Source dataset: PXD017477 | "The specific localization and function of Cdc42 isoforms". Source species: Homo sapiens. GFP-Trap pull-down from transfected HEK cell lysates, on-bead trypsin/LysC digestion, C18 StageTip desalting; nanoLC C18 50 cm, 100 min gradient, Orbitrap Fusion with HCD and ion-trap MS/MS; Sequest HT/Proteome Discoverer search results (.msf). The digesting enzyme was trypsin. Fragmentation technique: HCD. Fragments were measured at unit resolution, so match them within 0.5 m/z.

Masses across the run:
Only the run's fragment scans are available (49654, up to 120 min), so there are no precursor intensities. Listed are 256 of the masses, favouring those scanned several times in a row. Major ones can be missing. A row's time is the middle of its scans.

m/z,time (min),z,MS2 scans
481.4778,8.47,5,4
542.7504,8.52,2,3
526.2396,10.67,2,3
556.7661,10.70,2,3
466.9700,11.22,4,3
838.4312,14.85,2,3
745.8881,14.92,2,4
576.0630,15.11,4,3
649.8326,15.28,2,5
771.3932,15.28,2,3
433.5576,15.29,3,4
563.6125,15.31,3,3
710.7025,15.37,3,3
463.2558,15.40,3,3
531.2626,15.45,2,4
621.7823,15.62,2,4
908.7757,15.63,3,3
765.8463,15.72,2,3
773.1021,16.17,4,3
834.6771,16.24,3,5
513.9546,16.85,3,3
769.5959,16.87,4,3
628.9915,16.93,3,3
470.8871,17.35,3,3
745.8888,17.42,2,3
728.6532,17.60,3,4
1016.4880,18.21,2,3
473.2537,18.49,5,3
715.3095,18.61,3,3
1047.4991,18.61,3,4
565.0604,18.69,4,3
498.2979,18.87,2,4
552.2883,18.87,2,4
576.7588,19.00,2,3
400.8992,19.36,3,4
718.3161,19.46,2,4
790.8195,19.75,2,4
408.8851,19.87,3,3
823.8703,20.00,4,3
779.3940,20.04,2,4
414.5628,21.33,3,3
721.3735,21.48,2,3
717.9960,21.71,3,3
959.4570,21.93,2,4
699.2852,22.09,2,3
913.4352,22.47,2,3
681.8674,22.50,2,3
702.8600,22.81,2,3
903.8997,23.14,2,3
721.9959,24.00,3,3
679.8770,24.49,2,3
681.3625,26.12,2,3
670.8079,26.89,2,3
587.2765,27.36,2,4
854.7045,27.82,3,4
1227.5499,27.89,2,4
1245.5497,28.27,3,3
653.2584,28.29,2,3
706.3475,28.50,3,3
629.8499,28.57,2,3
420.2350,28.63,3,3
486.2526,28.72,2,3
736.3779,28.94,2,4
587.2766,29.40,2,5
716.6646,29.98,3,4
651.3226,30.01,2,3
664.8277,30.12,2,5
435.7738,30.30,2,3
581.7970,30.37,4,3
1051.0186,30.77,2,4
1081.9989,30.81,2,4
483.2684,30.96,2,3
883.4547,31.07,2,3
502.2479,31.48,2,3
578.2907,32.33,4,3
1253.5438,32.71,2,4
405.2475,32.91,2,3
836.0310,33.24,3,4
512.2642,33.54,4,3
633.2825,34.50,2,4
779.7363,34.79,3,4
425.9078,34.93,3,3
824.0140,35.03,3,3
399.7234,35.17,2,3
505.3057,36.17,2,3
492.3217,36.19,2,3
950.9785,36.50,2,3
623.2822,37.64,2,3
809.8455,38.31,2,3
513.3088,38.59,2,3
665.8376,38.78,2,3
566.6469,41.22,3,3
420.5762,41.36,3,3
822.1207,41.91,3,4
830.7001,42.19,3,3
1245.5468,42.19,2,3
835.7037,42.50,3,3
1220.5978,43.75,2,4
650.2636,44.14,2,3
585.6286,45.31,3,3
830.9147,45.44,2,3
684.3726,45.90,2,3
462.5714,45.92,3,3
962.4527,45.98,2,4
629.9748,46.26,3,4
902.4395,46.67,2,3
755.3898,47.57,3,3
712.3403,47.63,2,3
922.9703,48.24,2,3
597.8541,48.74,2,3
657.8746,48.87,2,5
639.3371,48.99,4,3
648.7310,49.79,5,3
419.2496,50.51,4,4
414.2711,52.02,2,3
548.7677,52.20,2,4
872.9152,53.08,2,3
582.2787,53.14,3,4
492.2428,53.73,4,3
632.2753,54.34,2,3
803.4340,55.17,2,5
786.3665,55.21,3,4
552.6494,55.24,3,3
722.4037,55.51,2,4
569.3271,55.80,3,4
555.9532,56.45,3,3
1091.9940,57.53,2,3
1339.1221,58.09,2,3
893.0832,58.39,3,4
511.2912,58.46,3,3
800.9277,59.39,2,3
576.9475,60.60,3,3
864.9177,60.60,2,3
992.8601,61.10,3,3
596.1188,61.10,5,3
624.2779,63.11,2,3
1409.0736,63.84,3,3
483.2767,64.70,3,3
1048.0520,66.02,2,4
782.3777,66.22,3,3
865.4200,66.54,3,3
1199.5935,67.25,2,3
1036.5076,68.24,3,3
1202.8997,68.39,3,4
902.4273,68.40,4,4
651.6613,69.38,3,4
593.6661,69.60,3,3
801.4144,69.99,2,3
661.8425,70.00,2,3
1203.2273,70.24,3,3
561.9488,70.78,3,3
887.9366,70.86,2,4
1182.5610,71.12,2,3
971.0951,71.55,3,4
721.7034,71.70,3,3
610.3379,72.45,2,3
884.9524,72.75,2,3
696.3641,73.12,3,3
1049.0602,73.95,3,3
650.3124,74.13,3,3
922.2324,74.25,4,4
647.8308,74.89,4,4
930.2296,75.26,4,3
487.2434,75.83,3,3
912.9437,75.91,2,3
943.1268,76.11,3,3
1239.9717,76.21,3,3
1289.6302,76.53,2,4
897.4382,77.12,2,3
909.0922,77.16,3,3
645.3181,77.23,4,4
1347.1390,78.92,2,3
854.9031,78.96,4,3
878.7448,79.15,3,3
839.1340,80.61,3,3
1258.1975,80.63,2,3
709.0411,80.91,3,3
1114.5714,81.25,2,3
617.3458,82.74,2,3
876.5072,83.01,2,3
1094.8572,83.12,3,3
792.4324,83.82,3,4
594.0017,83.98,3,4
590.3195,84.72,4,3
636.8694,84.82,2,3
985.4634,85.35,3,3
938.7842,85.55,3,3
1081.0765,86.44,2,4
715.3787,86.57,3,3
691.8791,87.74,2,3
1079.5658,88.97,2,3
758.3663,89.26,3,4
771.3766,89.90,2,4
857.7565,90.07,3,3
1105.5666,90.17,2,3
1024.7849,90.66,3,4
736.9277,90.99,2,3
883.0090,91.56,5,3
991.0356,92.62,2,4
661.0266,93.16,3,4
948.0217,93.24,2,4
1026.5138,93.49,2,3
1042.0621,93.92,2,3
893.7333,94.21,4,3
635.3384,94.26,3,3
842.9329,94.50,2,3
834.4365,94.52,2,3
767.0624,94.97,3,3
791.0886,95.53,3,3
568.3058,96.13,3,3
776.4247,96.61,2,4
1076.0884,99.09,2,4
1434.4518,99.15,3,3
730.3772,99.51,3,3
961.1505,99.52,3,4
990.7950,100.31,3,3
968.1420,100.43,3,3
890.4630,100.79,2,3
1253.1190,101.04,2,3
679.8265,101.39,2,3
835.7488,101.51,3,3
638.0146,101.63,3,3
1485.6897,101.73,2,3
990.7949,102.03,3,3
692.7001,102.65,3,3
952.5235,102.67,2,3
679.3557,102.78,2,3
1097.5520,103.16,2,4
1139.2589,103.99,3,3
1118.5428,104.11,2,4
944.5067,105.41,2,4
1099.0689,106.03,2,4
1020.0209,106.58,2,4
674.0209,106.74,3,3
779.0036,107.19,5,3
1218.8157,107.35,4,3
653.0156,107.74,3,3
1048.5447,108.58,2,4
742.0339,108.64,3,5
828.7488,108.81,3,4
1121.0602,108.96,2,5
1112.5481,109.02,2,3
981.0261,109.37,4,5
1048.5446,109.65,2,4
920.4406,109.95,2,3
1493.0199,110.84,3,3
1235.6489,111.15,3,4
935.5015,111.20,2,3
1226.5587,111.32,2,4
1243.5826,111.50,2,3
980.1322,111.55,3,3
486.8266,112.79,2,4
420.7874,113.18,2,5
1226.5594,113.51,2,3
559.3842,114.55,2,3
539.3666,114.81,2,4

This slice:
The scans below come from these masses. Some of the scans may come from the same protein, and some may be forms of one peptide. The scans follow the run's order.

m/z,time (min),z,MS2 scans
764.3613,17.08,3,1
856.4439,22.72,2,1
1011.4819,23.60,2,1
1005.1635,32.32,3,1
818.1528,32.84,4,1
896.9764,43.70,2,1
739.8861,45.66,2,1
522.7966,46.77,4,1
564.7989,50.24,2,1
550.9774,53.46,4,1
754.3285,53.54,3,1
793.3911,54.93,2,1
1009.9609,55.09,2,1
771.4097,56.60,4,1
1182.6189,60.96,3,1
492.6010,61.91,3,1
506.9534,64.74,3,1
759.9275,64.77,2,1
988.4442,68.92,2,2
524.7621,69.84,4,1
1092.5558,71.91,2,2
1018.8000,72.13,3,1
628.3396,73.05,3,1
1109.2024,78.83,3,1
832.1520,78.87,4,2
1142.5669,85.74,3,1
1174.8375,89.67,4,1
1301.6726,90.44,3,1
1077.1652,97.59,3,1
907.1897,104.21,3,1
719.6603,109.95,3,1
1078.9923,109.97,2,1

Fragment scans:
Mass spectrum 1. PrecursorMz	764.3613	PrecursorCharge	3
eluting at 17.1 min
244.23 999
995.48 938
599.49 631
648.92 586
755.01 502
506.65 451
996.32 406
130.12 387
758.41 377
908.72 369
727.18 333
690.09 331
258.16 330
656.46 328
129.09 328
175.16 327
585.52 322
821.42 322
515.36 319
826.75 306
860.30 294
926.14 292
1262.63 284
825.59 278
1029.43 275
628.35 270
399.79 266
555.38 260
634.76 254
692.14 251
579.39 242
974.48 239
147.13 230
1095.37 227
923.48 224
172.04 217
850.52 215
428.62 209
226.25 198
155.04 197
Sequences that fit:
  RVYELHGSSPAVSSEECTPSR: 0.90
Annotated peaks: 129.09 [a1]; 175.16 [y1]; 244.23 [y2-H2O]; 399.79 [b6^2+]; 428.62 [b7^2+]; 515.36 [b9^2+]; 599.49 [b11^2+]; 648.92 [b12^2+]; 758.41 [p-H2O^3+]; 821.42 [y7]; 995.48 [y9]; 996.32 [y9 isotope]; 1029.43 [b9]; 1262.63 [y12]

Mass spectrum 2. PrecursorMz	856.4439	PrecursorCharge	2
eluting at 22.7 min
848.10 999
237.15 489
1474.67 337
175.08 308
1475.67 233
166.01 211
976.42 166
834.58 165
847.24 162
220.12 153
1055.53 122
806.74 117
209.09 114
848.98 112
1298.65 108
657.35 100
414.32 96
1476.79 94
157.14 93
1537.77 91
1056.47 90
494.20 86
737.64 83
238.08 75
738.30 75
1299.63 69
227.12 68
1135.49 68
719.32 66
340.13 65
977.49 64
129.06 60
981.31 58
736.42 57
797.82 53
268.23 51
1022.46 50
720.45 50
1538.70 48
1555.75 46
Sequences that fit:
  RKEGGEGYVPTSYLR: 0.90
Annotated peaks: 129.06 [a1]; 157.14 [y1-H2O]; 175.08 [y1]; 268.23 [b2-NH3]; 414.32 [b3]; 657.35 [b6]; 719.32 [y6-NH3]; 736.42 [y6]; 847.24 [p-H2O^2+]; 976.42 [b9]; 977.49 [b9 isotope]; 1055.53 [y9]; 1056.47 [y9 isotope]; 1298.65 [y12]; 1299.63 [y12 isotope]; 1537.77 [b14]; 1555.75 [y14]

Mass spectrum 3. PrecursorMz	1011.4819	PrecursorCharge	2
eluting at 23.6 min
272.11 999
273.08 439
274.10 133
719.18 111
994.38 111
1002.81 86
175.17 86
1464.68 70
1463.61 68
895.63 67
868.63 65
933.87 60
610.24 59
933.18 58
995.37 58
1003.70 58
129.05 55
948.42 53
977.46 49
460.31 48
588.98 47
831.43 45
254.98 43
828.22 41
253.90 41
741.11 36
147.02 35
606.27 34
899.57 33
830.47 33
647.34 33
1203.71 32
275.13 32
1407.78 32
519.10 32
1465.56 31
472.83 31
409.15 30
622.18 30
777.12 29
Sequences that fit:
  MTLNVGGETENNGVSKESR: 0.90
Annotated peaks: 175.17 [y1]; 460.31 [b4]; 606.27 [y5]; 895.63 [y17^2+]; 1002.81 [p-H2O^2+]; 1203.71 [y11-NH3]; 1463.61 [y14]; 1464.68 [y14 isotope]

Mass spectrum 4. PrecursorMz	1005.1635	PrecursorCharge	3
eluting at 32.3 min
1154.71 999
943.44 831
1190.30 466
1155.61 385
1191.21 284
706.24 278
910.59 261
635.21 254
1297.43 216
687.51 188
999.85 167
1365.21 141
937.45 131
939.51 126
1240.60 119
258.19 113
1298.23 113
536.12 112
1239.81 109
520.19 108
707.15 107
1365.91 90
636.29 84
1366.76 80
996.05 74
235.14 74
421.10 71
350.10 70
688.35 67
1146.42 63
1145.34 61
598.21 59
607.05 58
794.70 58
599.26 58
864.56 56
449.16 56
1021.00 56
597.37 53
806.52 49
Sequences that fit:
  GEPHDVAPNGPSAGGLAIPQSSSSSSRPPTR: 0.90
Annotated peaks: 258.19 [y2-H2O]; 421.10 [b4]; 520.19 [y15^3+]; 536.12 [b5]; 635.21 [b6]; 636.29 [b6 isotope]; 687.51 [y13^2+]; 706.24 [b7]; 707.15 [b7 isotope]; 864.56 [y17^2+]; 943.44 [y29^3+]; 1154.71 [y24^2+]; 1190.30 [y25^2+]; 1239.81 [y26^2+]; 1297.43 [y27^2+]; 1365.91 [y28^2+]

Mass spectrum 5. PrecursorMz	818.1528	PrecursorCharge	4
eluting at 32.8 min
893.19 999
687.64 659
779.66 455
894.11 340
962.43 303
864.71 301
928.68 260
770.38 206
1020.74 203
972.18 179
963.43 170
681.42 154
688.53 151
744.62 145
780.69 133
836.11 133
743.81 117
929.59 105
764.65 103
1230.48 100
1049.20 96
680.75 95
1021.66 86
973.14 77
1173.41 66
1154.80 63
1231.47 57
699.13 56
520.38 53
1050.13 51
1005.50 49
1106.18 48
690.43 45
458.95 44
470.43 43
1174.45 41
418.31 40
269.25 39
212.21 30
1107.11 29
Compared with scan 4, the neutral mass is about 256.11 Da heavier. Recurring here: scan 4's y13^2+, y17^2+ and y24^2+. Shifted by that mass: scan 4's b7 to 962.43 (b10 here).
Sequences that fit:
  GAQGEPHDVAPNGPSAGGLAIPQSSSSSSRPPTR: 0.90
Annotated peaks: 470.43 [y4]; 680.75 [y21^3+]; 687.64 [y13^2+]; 743.81 [y14^2+ or b16^2+]; 770.38 [y24^3+ or y15-H2O^2+]; 779.66 [y15^2+]; 836.11 [y16^2+]; 864.71 [y17^2+]; 893.19 [y18^2+]; 928.68 [y19^2+]; 962.43 [b10]; 963.43 [b10 isotope]; 972.18 [y20^2+]; 1005.50 [y31^3+]; 1020.74 [y21^2+]; 1049.20 [y22^2+]; 1106.18 [y23^2+]; 1154.80 [y24^2+]; 1173.41 [b12]; 1174.45 [b12 isotope]; 1230.48 [b13]; 1231.47 [b13 isotope]

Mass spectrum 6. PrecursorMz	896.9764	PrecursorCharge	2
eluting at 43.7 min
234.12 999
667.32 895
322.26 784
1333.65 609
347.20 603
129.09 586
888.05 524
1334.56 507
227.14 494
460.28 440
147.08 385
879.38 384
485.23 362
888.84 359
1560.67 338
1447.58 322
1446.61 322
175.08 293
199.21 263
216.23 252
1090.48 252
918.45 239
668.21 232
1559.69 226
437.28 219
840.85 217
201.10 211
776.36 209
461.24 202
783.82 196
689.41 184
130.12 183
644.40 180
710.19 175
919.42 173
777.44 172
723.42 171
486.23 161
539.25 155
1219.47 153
Sequences that fit:
  ILFSSREEQQDILSK: 0.99
Annotated peaks: 129.09 [y1-H2O]; 147.08 [y1]; 199.21 [a2]; 227.14 [b2]; 234.12 [y2]; 347.20 [y3]; 460.28 [y4]; 461.24 [b4]; 667.32 [b11^2+ or y11^2+]; 710.19 [y12^2+]; 783.82 [y13^2+]; 840.85 [y14^2+]; 888.05 [p-H2O^2+]; 1090.48 [b9]; 1333.65 [b11]; 1334.56 [b11 isotope]; 1446.61 [b12]; 1447.58 [b12 isotope]; 1559.69 [b13]

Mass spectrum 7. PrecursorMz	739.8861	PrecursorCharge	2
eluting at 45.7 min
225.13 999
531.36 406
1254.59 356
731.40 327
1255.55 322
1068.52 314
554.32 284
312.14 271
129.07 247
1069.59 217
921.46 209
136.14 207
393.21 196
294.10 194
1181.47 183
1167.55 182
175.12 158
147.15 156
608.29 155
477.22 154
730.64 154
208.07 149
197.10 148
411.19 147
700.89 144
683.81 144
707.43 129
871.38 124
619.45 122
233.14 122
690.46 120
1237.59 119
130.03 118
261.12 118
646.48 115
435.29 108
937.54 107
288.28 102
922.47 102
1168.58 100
Sequences that fit:
  SHSVFTLVMTQTK: 0.99
Annotated peaks: 129.07 [y1-H2O]; 147.15 [y1]; 197.10 [a2]; 208.07 [b2-NH3]; 225.13 [b2]; 294.10 [b3-H2O]; 312.14 [b3]; 393.21 [b4-H2O]; 411.19 [b4]; 477.22 [y4]; 608.29 [y5]; 707.43 [y6]; 871.38 [b8]; 921.46 [y8]; 922.47 [y8 isotope]; 1068.52 [y9]; 1069.59 [y9 isotope]; 1167.55 [y10]; 1168.58 [y10 isotope]; 1237.59 [y11-NH3]; 1254.59 [y11]; 1255.55 [y11 isotope]

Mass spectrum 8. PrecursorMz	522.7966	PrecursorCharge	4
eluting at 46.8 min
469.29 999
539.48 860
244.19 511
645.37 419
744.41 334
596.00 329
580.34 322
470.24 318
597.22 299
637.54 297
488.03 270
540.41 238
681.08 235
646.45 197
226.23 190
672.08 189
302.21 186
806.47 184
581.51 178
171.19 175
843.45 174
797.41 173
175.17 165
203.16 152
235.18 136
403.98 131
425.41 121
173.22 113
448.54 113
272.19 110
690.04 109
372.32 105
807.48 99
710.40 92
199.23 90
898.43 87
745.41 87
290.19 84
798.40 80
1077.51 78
Sequences that fit:
  RPKPLVDPACITSIQPGAPK: 0.90
Annotated peaks: 226.23 [a2 or y2-H2O]; 235.18 [y5^2+]; 244.19 [y2]; 372.32 [y4]; 403.98 [b7^2+]; 469.29 [y5]; 470.24 [y5 isotope]; 488.03 [b9^2+]; 539.48 [b10^2+]; 580.34 [y6-NH3]; 596.00 [b11^2+]; 637.54 [b12-H2O^2+]; 681.08 [b13-H2O^2+]; 690.04 [b13^2+]; 710.40 [y7]; 797.41 [y8]; 798.40 [y8 isotope]; 806.47 [b7]; 807.48 [b7 isotope]; 898.43 [y9]; 1077.51 [b10]

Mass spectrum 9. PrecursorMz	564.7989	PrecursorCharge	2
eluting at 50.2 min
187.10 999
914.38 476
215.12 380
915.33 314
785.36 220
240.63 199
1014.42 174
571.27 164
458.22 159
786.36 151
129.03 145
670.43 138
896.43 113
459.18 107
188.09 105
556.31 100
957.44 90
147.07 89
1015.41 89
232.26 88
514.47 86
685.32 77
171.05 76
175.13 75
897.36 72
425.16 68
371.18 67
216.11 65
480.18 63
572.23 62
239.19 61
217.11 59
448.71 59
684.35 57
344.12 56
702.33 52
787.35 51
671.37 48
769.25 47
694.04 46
Sequences that fit:
  WLGTRGDPAR: 0.80
Annotated peaks: 175.13 [y1]; 458.22 [y4 or b4]; 769.25 [b7-NH3]

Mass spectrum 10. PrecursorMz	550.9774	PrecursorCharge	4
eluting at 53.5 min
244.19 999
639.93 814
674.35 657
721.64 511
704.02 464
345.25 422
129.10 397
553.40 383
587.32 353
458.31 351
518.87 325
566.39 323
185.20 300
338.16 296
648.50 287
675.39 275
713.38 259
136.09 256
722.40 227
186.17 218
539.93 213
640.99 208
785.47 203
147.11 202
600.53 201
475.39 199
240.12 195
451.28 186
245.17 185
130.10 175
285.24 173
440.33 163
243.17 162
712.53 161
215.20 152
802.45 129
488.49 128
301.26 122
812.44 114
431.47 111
Sequences that fit: unassigned

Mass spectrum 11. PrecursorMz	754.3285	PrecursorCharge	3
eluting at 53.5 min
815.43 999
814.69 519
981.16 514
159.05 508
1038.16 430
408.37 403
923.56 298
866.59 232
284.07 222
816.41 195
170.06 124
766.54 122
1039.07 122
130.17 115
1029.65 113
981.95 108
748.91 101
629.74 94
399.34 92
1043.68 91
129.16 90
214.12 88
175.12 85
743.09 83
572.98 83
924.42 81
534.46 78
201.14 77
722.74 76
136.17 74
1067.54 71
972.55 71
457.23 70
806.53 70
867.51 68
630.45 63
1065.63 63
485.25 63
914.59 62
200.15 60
Sequences that fit:
  WNDNCPSWNTIDPEERER: 0.90
Annotated peaks: 159.05 [Imm-W]; 175.12 [y1]; 284.07 [b2-NH3]; 408.37 [y6^2+]; 572.98 [y9^2+]; 629.74 [y10^2+]; 722.74 [y11^2+]; 766.54 [y12^2+]; 814.69 [y13^2+]; 815.43 [y6]; 816.41 [y6 isotope]; 866.59 [y14^2+]; 914.59 [y15-H2O^2+]; 923.56 [y15^2+]; 981.16 [y16^2+]; 1038.16 [y17^2+]; 1043.68 [y8]

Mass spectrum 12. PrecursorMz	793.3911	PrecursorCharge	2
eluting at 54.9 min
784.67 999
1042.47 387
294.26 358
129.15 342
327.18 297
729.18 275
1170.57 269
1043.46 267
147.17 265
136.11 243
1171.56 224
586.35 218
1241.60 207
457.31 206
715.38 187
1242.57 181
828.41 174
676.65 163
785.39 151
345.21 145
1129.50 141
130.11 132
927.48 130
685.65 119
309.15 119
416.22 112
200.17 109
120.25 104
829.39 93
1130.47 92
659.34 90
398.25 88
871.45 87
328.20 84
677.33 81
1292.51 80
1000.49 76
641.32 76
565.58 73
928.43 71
Sequences that fit:
  ESQAKDVIEEYFK: 0.99
Annotated peaks: 120.25 [Imm-F]; 129.15 [y1-H2O]; 136.11 [Imm-Y]; 147.17 [y1]; 294.26 [y2]; 327.18 [b3-H2O]; 345.21 [b3]; 398.25 [b4-H2O]; 416.22 [b4]; 457.31 [y3]; 565.58 [b10^2+]; 586.35 [y4]; 641.32 [b6-H2O]; 659.34 [b6]; 685.65 [y11^2+]; 715.38 [y5]; 729.18 [y12^2+]; 784.67 [p-H2O^2+]; 828.41 [y6]; 829.39 [y6 isotope]; 871.45 [b8]; 927.48 [y7]; 928.43 [y7 isotope]; 1000.49 [b9]; 1042.47 [y8]; 1043.46 [y8 isotope]; 1129.50 [b10]; 1130.47 [b10 isotope]; 1170.57 [y9]; 1171.56 [y9 isotope]; 1241.60 [y10]; 1242.57 [y10 isotope]; 1292.51 [b11]

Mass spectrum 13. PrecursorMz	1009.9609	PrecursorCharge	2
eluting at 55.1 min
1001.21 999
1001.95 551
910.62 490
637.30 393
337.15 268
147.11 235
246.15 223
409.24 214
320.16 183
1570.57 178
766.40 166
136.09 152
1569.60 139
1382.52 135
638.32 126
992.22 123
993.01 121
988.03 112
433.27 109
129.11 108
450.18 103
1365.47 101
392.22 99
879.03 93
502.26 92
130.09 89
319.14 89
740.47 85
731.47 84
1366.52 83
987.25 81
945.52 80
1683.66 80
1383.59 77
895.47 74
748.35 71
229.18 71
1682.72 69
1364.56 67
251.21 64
Sequences that fit:
  QAHLCVLASNCD[-18.0106]EPM[+15.9949]YVK: 0.15
  QAHLCVLASNCDE[-18.0106]PM[+15.9949]YVK: 0.10
  QAHLCVLAS[-18.0106]NCDEPM[+15.9949]YVK: 0.10
Positional isomers that this scan does not fully resolve.
Annotated peaks (first sequence): 129.11 [y1-H2O]; 136.09 [Imm-Y]; 147.11 [y1]; 229.18 [y2-NH3]; 246.15 [y2]; 319.14 [b3-H2O]; 320.16 [b3-NH3]; 337.15 [b3]; 392.22 [y3-NH3]; 409.24 [y3]; 433.27 [b4-NH3]; 450.18 [b4]; 748.35 [b7-NH3]; 895.47 [a9]; 910.62 [y16^2+]; 1001.21 [p-H2O^2+]; 1569.60 [y14]; 1682.72 [y15]; 1683.66 [y15 isotope]

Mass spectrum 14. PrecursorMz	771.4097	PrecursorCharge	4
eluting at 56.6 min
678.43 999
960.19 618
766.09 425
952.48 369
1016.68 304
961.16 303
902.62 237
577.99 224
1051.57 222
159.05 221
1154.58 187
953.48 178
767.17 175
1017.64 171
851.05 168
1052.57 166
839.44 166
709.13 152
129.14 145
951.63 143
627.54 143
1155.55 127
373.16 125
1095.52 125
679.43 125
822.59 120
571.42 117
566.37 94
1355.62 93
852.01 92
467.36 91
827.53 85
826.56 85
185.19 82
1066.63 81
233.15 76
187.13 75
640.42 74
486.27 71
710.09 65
Sequences that fit:
  GEWIKPGAIVIDCGINYVPDDKKPNGRK: 0.90
Annotated peaks: 129.14 [y1-H2O]; 159.05 [Imm-W]; 187.13 [b2]; 373.16 [b3]; 486.27 [b4]; 571.42 [y5]; 577.99 [y10^2+]; 627.54 [y11^2+]; 678.43 [y18^3+]; 709.13 [y12^2+]; 766.09 [y13^2+]; 822.59 [y14^2+]; 827.53 [y7]; 839.44 [b8]; 851.05 [y15^2+]; 902.62 [y16^2+]; 952.48 [b9]; 953.48 [b9 isotope]; 960.19 [y17^2+]; 1016.68 [y18^2+]; 1051.57 [b10]; 1052.57 [b10 isotope]; 1154.58 [y10]; 1155.55 [y10 isotope]; 1355.62 [y25^2+]

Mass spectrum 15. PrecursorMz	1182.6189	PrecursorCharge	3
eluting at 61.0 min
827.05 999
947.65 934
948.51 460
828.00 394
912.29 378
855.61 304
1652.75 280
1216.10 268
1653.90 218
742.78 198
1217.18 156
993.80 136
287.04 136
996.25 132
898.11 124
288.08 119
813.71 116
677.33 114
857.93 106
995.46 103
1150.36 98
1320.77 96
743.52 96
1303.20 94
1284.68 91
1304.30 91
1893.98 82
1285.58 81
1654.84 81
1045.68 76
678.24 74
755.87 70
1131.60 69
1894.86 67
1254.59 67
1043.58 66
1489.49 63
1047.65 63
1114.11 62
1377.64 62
Sequences that fit:
  ARGAPSPGVLGPHASEPQLAPPACTPAAPAVPGPPGPR: 0.90
Annotated peaks: 677.33 [y7]; 742.78 [b16^2+]; 827.05 [y18^2+]; 855.61 [b18^2+]; 912.29 [b19^2+]; 947.65 [b20^2+]; 996.25 [b21^2+]; 1043.58 [b12-NH3]; 1131.60 [b24^2+]; 1284.68 [y14]; 1285.58 [y14 isotope]; 1320.77 [y28^2+]; 1652.75 [y18]; 1653.90 [y18 isotope]; 1893.98 [b20]; 1894.86 [b20 isotope]

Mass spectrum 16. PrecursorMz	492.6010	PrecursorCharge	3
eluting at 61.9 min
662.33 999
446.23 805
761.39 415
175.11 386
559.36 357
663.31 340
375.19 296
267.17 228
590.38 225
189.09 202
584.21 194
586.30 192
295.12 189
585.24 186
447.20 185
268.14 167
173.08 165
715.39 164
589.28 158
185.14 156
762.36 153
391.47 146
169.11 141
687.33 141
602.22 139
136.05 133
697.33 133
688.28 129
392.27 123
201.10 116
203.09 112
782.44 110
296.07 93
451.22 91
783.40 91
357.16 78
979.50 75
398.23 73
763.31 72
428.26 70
Sequences that fit:
  IGEGSTGIVCIATVR: 0.90
Annotated peaks: 175.11 [y1]; 375.19 [y3]; 428.26 [y4-H2O]; 446.23 [y4]; 447.20 [y4 isotope]; 559.36 [y5]; 584.21 [b7-H2O]; 589.28 [y12^2+]; 602.22 [b7]; 662.33 [y6]; 663.31 [y6 isotope]; 697.33 [b8-H2O]; 715.39 [b8]; 761.39 [y7]; 762.36 [y7 isotope]

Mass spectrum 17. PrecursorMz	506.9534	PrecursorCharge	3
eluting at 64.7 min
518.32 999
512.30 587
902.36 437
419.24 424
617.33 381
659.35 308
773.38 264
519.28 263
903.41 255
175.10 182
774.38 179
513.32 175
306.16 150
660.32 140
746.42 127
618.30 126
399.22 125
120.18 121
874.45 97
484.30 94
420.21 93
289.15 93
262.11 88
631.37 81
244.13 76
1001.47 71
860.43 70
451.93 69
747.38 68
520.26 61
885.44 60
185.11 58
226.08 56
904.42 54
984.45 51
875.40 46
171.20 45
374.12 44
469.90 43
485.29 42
Sequences that fit:
  RELLFNEVVIMR: 0.99
Annotated peaks: 120.18 [Imm-F]; 175.10 [y1]; 289.15 [y2-NH3]; 306.16 [y2]; 399.22 [b3]; 419.24 [y3]; 420.21 [y3 isotope]; 451.93 [b7^2+]; 484.30 [a4]; 512.30 [b4]; 513.32 [b4 isotope]; 518.32 [y4]; 519.28 [y4 isotope]; 617.33 [y5]; 618.30 [y5 isotope]; 631.37 [a5]; 659.35 [b5]; 660.32 [b5 isotope]; 746.42 [y6]; 747.38 [y6 isotope]; 773.38 [b6]; 860.43 [y7]; 874.45 [a7]; 885.44 [b7-NH3]; 902.36 [b7]; 903.41 [b7 isotope]; 984.45 [b8-NH3]; 1001.47 [b8]

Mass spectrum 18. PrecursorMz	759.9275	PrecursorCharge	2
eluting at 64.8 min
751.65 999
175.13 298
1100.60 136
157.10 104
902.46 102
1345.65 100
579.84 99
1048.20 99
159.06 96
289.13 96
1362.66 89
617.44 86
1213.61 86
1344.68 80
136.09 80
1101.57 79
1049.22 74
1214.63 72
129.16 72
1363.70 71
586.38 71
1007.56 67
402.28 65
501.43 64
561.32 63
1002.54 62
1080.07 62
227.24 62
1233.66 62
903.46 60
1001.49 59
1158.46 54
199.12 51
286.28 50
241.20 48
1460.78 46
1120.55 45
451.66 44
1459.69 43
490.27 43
Same neutral mass as scan 17, at another charge and at about the same time. The peaks in common include scan 17's b7, b8 and y1.
Sequences that fit:
  RELLFNEVVIMR: 0.99
Annotated peaks: 129.16 [a1]; 157.10 [y1-H2O]; 175.13 [y1]; 286.28 [b2]; 289.13 [y2-NH3]; 402.28 [y3-NH3]; 617.44 [y5 or y10^2+]; 902.46 [b7]; 903.46 [b7 isotope]; 1001.49 [b8]; 1007.56 [y8]; 1100.60 [b9]; 1101.57 [b9 isotope]; 1120.55 [y9]; 1213.61 [b10]; 1214.63 [b10 isotope]; 1233.66 [y10]; 1344.68 [b11]; 1345.65 [y11-NH3]; 1362.66 [y11]; 1363.70 [y11 isotope]

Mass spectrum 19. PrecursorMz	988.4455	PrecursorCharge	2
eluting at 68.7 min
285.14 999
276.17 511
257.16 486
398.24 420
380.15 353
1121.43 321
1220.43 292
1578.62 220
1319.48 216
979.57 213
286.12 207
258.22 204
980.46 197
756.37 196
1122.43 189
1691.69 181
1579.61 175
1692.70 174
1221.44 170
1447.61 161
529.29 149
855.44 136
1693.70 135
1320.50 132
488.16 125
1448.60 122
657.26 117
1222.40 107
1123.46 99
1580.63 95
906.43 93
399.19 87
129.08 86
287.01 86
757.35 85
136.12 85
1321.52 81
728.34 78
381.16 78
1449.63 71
Sequences that fit: no reliable match

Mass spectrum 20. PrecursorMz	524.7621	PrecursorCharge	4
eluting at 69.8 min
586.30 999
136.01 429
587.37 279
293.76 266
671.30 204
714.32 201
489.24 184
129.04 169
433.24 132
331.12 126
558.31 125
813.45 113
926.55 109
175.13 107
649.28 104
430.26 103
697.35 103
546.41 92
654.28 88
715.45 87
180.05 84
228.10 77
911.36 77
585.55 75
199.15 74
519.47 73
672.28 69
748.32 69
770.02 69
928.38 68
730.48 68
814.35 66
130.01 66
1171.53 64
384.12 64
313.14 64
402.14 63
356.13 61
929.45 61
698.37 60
Sequences that fit:
  QLHWAEYIENYCLGTKK: 0.90
Annotated peaks: 129.04 [y1-H2O]; 136.01 [Imm-Y]; 433.24 [y4]; 519.47 [y9-H2O^2+]; 546.41 [y5]; 649.28 [y6]; 748.32 [b6-NH3]; 926.55 [y8]; 928.38 [b7]

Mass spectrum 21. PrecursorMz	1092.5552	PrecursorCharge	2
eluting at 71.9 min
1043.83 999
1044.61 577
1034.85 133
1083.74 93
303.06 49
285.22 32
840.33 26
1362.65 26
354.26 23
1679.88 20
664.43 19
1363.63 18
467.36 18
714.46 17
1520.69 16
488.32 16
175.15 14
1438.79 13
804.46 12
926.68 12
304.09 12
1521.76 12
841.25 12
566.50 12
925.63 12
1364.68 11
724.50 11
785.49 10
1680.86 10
Sequences that fit:
  RKS[Phospho]LVGTPYWMAPELISR: 0.95
Annotated peaks: 175.15 [y1]; 285.22 [b2]; 354.26 [b3-H3PO4]; 467.36 [b4-H3PO4]; 488.32 [y4]; 566.50 [b5-H3PO4]; 714.46 [y6]; 724.50 [b7-H3PO4]; 785.49 [y7]; 804.46 [b7-H2O]; 1043.83 [p-H3PO4^2+]; 1083.74 [p-H2O^2+]; 1362.65 [y11]; 1363.63 [y11 isotope]; 1679.88 [b14-NH3]; 1680.86 [b14-NH3 isotope]

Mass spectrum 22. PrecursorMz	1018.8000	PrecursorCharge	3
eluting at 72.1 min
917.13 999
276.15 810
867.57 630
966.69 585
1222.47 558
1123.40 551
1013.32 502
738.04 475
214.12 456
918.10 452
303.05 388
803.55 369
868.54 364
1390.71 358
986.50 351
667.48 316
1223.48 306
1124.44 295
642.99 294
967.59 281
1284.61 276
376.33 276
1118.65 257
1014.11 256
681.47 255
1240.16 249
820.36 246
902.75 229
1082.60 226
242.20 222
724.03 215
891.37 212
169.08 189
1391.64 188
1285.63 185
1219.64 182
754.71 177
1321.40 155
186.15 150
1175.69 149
Sequences that fit:
  ANFDKESERHFIMQVVCEATQCPDTR: 0.90
Annotated peaks: 169.08 [b2-NH3]; 186.15 [b2]; 276.15 [y2]; 681.47 [b11^2+]; 738.04 [b12^2+]; 803.55 [b13^2+]; 820.36 [y7]; 867.57 [b14^2+]; 891.37 [y8]; 917.13 [b15^2+]; 966.69 [b16^2+]; 1082.60 [b18^2+]; 1123.40 [y10]; 1124.44 [y10 isotope]; 1175.69 [y20^2+]; 1222.47 [y11]; 1223.48 [y11 isotope]; 1240.16 [y21^2+]; 1321.40 [y12]

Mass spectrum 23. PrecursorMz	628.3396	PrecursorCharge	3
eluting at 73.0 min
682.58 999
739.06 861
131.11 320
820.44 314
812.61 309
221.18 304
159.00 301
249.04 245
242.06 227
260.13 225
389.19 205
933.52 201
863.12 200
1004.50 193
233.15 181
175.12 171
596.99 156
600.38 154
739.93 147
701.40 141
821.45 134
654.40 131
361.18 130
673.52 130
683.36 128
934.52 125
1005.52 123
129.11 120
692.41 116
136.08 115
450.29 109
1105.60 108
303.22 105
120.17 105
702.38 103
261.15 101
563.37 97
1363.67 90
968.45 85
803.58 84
Sequences that fit:
  KLMAFTLQ[+0.9840]DLVCLKCR: 0.25
  KLMAFTLQDLVCLKCR as its M+1 isotope: 0.20
Either deamidation, or the instrument picked a heavier isotope.
Annotated peaks (first sequence): 120.17 [Imm-F]; 175.12 [y1]; 242.06 [b2]; 260.13 [y2-H2O or y4^2+]; 361.18 [y6^2+]; 389.19 [y3-NH3]; 563.37 [a5]; 682.58 [b12^2+]; 692.41 [b6]; 739.06 [b13^2+]; 803.58 [b14^2+]; 812.61 [y14-H2O^2+]

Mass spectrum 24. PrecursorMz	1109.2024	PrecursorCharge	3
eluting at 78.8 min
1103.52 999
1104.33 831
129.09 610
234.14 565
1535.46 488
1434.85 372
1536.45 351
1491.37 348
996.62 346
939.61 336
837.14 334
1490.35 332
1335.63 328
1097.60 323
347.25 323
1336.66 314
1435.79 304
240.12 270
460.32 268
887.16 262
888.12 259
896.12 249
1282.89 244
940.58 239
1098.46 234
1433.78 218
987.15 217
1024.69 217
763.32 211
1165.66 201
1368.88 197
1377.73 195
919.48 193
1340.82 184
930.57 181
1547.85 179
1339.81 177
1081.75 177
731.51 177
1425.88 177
Sequences that fit:
  KEAESCDCLQGFQLTHSLGGGTGSGMGTLLISK: 0.45
  KEAESCDCLQGFQLTHSLGGGTGSGMGTLLLSK: 0.45
The I/L forms fit the peaks equally well.
Annotated peaks (first sequence): 129.09 [y1-H2O]; 234.14 [y2]; 240.12 [b2-H2O]; 347.25 [y3]; 460.32 [y4]; 731.51 [y7]; 763.32 [b7]; 837.14 [y18^2+]; 896.12 [b16^2+]; 919.48 [y9]; 930.57 [b17-H2O^2+]; 939.61 [b17^2+]; 987.15 [b18-H2O^2+]; 1024.69 [b19^2+]; 1081.75 [y22^2+ or b21^2+]; 1103.52 [p-H2O^3+]; 1335.63 [y15]; 1336.66 [y15 isotope]; 1339.81 [y27^2+]; 1425.88 [y29-H2O^2+]; 1433.78 [b29^2+]; 1434.85 [y29^2+]; 1490.35 [b30^2+]

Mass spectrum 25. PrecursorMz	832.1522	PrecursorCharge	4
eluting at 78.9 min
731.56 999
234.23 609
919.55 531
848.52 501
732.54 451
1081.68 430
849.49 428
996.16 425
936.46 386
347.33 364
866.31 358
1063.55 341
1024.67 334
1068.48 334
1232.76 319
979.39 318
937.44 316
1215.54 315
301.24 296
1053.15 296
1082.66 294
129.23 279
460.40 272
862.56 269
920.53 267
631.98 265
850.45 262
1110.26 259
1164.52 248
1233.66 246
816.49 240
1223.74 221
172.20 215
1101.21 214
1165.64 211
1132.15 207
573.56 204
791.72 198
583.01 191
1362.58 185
Sequences that fit:
  KEAESCDCLQGFQLTHSLGGGTGSGMGTLLISK: 0.45
  KEAESCDCLQGFQLTHSLGGGTGSGMGTLLLSK: 0.45
The I/L forms fit the peaks equally well.
Annotated peaks (first sequence): 129.23 [y1-H2O]; 234.23 [y2]; 301.24 [a3]; 347.33 [y3]; 460.40 [y4]; 573.56 [y5]; 583.01 [b11^2+ or y12^2+]; 731.56 [y7]; 732.54 [y7 isotope]; 862.56 [y8]; 866.31 [b8]; 919.55 [y9]; 920.53 [y9 isotope]; 979.39 [b9]; 996.16 [b18^2+]; 1024.67 [b19^2+]; 1053.15 [b20^2+]; 1063.55 [y11]; 1081.68 [b21^2+ or y22^2+]; 1101.21 [y23-H2O^2+]; 1110.26 [y23^2+]; 1132.15 [b22^2+]; 1164.52 [b11]; 1165.64 [b11 isotope]; 1223.74 [b25-H2O^2+]; 1232.76 [b25^2+]

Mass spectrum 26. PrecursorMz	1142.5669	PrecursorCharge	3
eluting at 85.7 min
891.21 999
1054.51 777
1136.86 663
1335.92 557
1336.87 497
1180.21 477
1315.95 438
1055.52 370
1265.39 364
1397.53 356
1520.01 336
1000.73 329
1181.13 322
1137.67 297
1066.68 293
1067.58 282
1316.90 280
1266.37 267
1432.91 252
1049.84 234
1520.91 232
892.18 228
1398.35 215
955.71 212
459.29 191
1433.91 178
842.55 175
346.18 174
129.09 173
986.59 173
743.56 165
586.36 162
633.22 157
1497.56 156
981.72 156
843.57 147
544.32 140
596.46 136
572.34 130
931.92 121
Sequences that fit:
  ESCLEAYTGIVQGLKGDQENVHPDVMLVQPR: 0.90
Annotated peaks: 544.32 [b5-H2O]; 596.46 [y10^2+]; 633.22 [b6]; 743.56 [y6]; 842.55 [y7]; 931.92 [y25^3+]; 955.71 [y26^3+]; 981.72 [y17^2+]; 1054.51 [y9]; 1055.52 [y9 isotope]; 1066.68 [y19^2+]; 1136.86 [p-H2O^3+]; 1180.21 [y21^2+]; 1265.39 [y23^2+]; 1315.95 [y24^2+]; 1397.53 [y25^2+]; 1432.91 [y26^2+]; 1497.56 [y27^2+]

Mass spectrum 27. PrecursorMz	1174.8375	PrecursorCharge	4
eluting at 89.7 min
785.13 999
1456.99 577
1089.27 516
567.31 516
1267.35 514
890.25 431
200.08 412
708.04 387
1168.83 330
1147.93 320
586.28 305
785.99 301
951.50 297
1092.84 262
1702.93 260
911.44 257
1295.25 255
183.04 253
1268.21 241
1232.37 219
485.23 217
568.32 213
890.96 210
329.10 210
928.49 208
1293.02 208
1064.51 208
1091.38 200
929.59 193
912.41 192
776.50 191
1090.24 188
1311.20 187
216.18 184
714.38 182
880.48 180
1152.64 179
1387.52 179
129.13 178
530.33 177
Sequences that fit: none found

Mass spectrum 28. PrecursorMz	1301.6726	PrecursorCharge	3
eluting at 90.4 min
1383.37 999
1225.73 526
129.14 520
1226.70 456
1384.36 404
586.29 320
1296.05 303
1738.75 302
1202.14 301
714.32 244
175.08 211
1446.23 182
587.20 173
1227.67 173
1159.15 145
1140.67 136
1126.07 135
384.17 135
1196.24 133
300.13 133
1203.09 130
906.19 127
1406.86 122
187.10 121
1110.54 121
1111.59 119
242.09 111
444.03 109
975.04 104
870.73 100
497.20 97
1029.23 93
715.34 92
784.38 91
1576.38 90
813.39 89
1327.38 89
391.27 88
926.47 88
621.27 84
Sequences that fit:
  DAIKPNLMQTLEGTPVFVHAGPFANIAHGNSSIIADR as its M+1 isotope: 0.45
  DAIKPNLMQTLEGTPVFVHAGPFAN[Deamidated]IAHGNSSIIADR: 0.35
Either deamidation, or the instrument picked a heavier isotope.
Annotated peaks (first sequence): 175.08 [y1]; 187.10 [b2]; 300.13 [b3]; 497.20 [a5 or b9-H2O^2+]; 621.27 [b6-H2O]; 870.73 [y17^2+]; 906.19 [y18^2+]; 1110.54 [b21^2+]; 1140.67 [y11]; 1159.15 [b22^2+ or y33^3+]; 1225.73 [b11]; 1226.70 [b11 isotope]; 1446.23 [y28^2+]

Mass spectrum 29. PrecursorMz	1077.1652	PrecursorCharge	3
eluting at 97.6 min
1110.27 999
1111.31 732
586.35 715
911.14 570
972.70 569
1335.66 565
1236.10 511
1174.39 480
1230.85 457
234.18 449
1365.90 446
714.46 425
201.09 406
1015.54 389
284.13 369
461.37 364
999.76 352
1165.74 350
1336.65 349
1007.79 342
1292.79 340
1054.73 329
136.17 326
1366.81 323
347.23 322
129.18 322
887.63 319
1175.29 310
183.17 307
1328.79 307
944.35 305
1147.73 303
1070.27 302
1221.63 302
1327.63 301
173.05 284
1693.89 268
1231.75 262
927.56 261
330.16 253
Sequences that fit:
  EAESC[+31.9898]DCLQGFQLTHSLGGGTGSGMGTLLISK: 0.15
  EAESCDC[+31.9898]LQGFQLTHSLGGGTGSGMGTLLISK: 0.15
  EAESC[+31.9898]DCLQGFQLTHSLGGGTGSGMGTLLLSK: 0.05
Annotated peaks (first sequence): 129.18 [y1-H2O]; 173.05 [a2]; 183.17 [b2-H2O]; 201.09 [b2]; 234.18 [y2]; 330.16 [b3]; 347.23 [y3]; 887.63 [y19^2+]; 944.35 [y20^2+]; 1007.79 [y21^2+]; 1110.27 [y23^2+]; 1174.39 [y24^2+]; 1221.63 [y13]; 1230.85 [y25^2+]; 1335.66 [y15]; 1336.65 [y15 isotope]

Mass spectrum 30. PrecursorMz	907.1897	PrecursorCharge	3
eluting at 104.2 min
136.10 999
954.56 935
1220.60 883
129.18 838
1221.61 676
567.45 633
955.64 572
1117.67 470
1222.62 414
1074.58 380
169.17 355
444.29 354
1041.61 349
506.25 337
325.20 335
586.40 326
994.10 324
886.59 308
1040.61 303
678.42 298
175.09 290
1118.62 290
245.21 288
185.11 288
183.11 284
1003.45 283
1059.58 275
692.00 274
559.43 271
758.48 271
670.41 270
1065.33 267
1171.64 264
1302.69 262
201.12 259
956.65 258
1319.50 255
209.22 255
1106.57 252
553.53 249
Sequences that fit:
  KITYPLGLATLGATVCYPVQSVIIAK: 0.90
Annotated peaks: 136.10 [Imm-Y]; 201.12 [y2-NH3]; 325.20 [b3-H2O]; 444.29 [y4]; 506.25 [b4]; 559.43 [y10^2+]; 586.40 [b11^2+]; 692.00 [b14-H2O^2+]; 758.48 [y7]; 886.59 [b8]; 954.56 [y9]; 955.64 [y9 isotope]; 1040.61 [b10-H2O]; 1041.61 [b10-NH3]; 1059.58 [y21^2+]; 1117.67 [y10]; 1118.62 [y10 isotope]; 1171.64 [b11]; 1220.60 [y11]; 1221.61 [y11 isotope]; 1302.69 [y12-NH3]

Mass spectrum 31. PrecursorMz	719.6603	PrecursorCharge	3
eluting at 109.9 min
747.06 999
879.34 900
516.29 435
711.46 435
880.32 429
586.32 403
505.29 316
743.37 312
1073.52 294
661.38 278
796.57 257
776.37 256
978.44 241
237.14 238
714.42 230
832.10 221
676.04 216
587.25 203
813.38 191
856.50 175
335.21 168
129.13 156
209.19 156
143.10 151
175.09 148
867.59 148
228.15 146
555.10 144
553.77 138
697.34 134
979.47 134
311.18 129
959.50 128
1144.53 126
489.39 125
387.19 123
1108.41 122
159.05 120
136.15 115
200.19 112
Sequences that fit:
  AASVQEEFMDAVCDGVGLGMK: 0.90
Annotated peaks: 129.13 [y1-H2O]; 143.10 [b2]; 311.18 [b4-H2O]; 335.21 [y3]; 505.29 [y5]; 516.29 [y11-H2O^2+]; 555.10 [b10^2+]; 586.32 [b6]; 587.25 [b6 isotope]; 661.38 [y7]; 697.34 [b7-H2O]; 776.37 [y8]; 879.34 [y9]; 880.32 [y9 isotope]; 978.44 [y10]; 979.47 [y10 isotope]; 1108.41 [b10]

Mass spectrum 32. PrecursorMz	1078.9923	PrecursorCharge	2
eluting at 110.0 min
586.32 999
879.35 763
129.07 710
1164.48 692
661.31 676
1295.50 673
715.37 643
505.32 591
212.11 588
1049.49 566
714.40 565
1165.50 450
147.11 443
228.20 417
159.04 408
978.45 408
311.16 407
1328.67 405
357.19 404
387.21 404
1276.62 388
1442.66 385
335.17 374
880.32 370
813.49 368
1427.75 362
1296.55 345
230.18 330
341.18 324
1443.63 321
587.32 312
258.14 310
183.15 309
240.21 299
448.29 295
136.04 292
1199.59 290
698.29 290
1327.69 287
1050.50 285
The same neutral mass as scan 31, in a different charge state and at about the same time. Recurring here: that scan's y3, y5, y7, y9 and y10.
Sequences that fit:
  AASVQEEFMDAVCDGVGLGMK: 0.90
Annotated peaks: 129.07 [y1-H2O]; 147.11 [y1]; 212.11 [b3-H2O]; 230.18 [b3]; 311.16 [b4-H2O]; 335.17 [y3]; 448.29 [y4]; 505.32 [y5]; 586.32 [b6 or y6-H2O]; 661.31 [y7]; 698.29 [b7-NH3]; 715.37 [b7]; 879.35 [y9]; 880.32 [y9 isotope]; 978.45 [y10]; 1049.49 [y11]; 1050.50 [y11 isotope]; 1164.48 [y12]; 1165.50 [y12 isotope]; 1295.50 [y13]; 1296.55 [y13 isotope]; 1442.66 [y14]; 1443.63 [y14 isotope]

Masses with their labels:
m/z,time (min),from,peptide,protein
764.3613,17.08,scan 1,RVYELHGSSPAVSSEECTPSR,KIF14
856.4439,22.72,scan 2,RKEGGEGYVPTSYLR,TRIP10
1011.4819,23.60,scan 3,MTLNVGGETENNGVSKESR,KIF14
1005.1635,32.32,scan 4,GEPHDVAPNGPSAGGLAIPQSSSSSSRPPTR,PAK4
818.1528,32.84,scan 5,GAQGEPHDVAPNGPSAGGLAIPQSSSSSSRPPTR,PAK4
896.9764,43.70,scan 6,ILFSSREEQQDILSK,GAK
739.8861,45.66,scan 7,SHSVFTLVMTQTK,KIF14
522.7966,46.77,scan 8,RPKPLVDPACITSIQPGAPK,PAK4
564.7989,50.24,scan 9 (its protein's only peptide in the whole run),WLGTRGDPAR (uncertain),"C6orf141, if the peptide is right (rests on one peptide)"
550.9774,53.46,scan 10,unassigned,-
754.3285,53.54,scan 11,WNDNCPSWNTIDPEERER,CAPN2
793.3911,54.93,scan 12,ESQAKDVIEEYFK,RPS12
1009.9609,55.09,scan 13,QAHLCVLASNCD[-18.0106]EPM[+15.9949]YVK (only a guess),"RPS12, if the peptide is right"
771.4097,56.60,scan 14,GEWIKPGAIVIDCGINYVPDDKKPNGRK,MTHFD1
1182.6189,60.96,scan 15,ARGAPSPGVLGPHASEPQLAPPACTPAAPAVPGPPGPR,PAK4
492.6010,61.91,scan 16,IGEGSTGIVCIATVR,PAK4
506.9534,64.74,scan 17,RELLFNEVVIMR,PAK4 (or a close relative)
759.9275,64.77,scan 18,RELLFNEVVIMR,PAK4 (or a close relative)
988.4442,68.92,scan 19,unassigned,-
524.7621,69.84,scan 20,QLHWAEYIENYCLGTKK,FAR1
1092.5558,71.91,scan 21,RKS[Phospho]LVGTPYWMAPELISR,PAK4
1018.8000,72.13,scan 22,ANFDKESERHFIMQVVCEATQCPDTR,KPNB1
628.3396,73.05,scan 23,KLMAFTLQ[+0.9840]DLVCLKCR (only a guess),"POLE, if the peptide is right"
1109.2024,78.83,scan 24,KEAESCDCLQGFQLTHSLGGGTGSGMGTLLISK (I or L uncertain),TUBB (or a close relative)
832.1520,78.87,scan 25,KEAESCDCLQGFQLTHSLGGGTGSGMGTLLISK (I or L uncertain),TUBB (or a close relative)
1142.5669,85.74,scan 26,ESCLEAYTGIVQGLKGDQENVHPDVMLVQPR,KPNB1
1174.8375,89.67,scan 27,unassigned,-
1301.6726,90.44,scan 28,DAIKPNLMQTLEGTPVFVHAGPFANIAHGNSSIIADR as its M+1 isotope (only a guess),"MTHFD1, if the peptide is right"
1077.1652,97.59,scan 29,EAESC[+31.9898]DCLQGFQLTHSLGGGTGSGMGTLLISK (only a guess),"TUBB (or a close relative), if the peptide is right"
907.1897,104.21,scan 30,KITYPLGLATLGATVCYPVQSVIIAK,APOOL
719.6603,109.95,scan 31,AASVQEEFMDAVCDGVGLGMK,KIF14
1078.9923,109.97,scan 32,AASVQEEFMDAVCDGVGLGMK,KIF14

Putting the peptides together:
- Scans 1, 3, 7, 31 and 32: 4 peptides of Kinesin-like protein KIF14 (KIF14, Q15058). These scans cover residues 143-161, 570-582, 1406-1426 and 1624-1644 of its 1648 residues.
- Scans 4, 5, 8, 15, 16, 17, 18 and 21: 7 peptides of Serine/threonine-protein kinase PAK 4 (PAK4, O96013). These scans cover residues 49-68, 219-290, 327-341, 360-371 and 472-489 of its 591 residues. 1 of the peptides could also come from a close relative.
- Scans 22 and 26: 2 peptides of Importin subunit beta-1 (KPNB1, Q14974). These scans cover residues 207-232 and 763-793 of its 876 residues.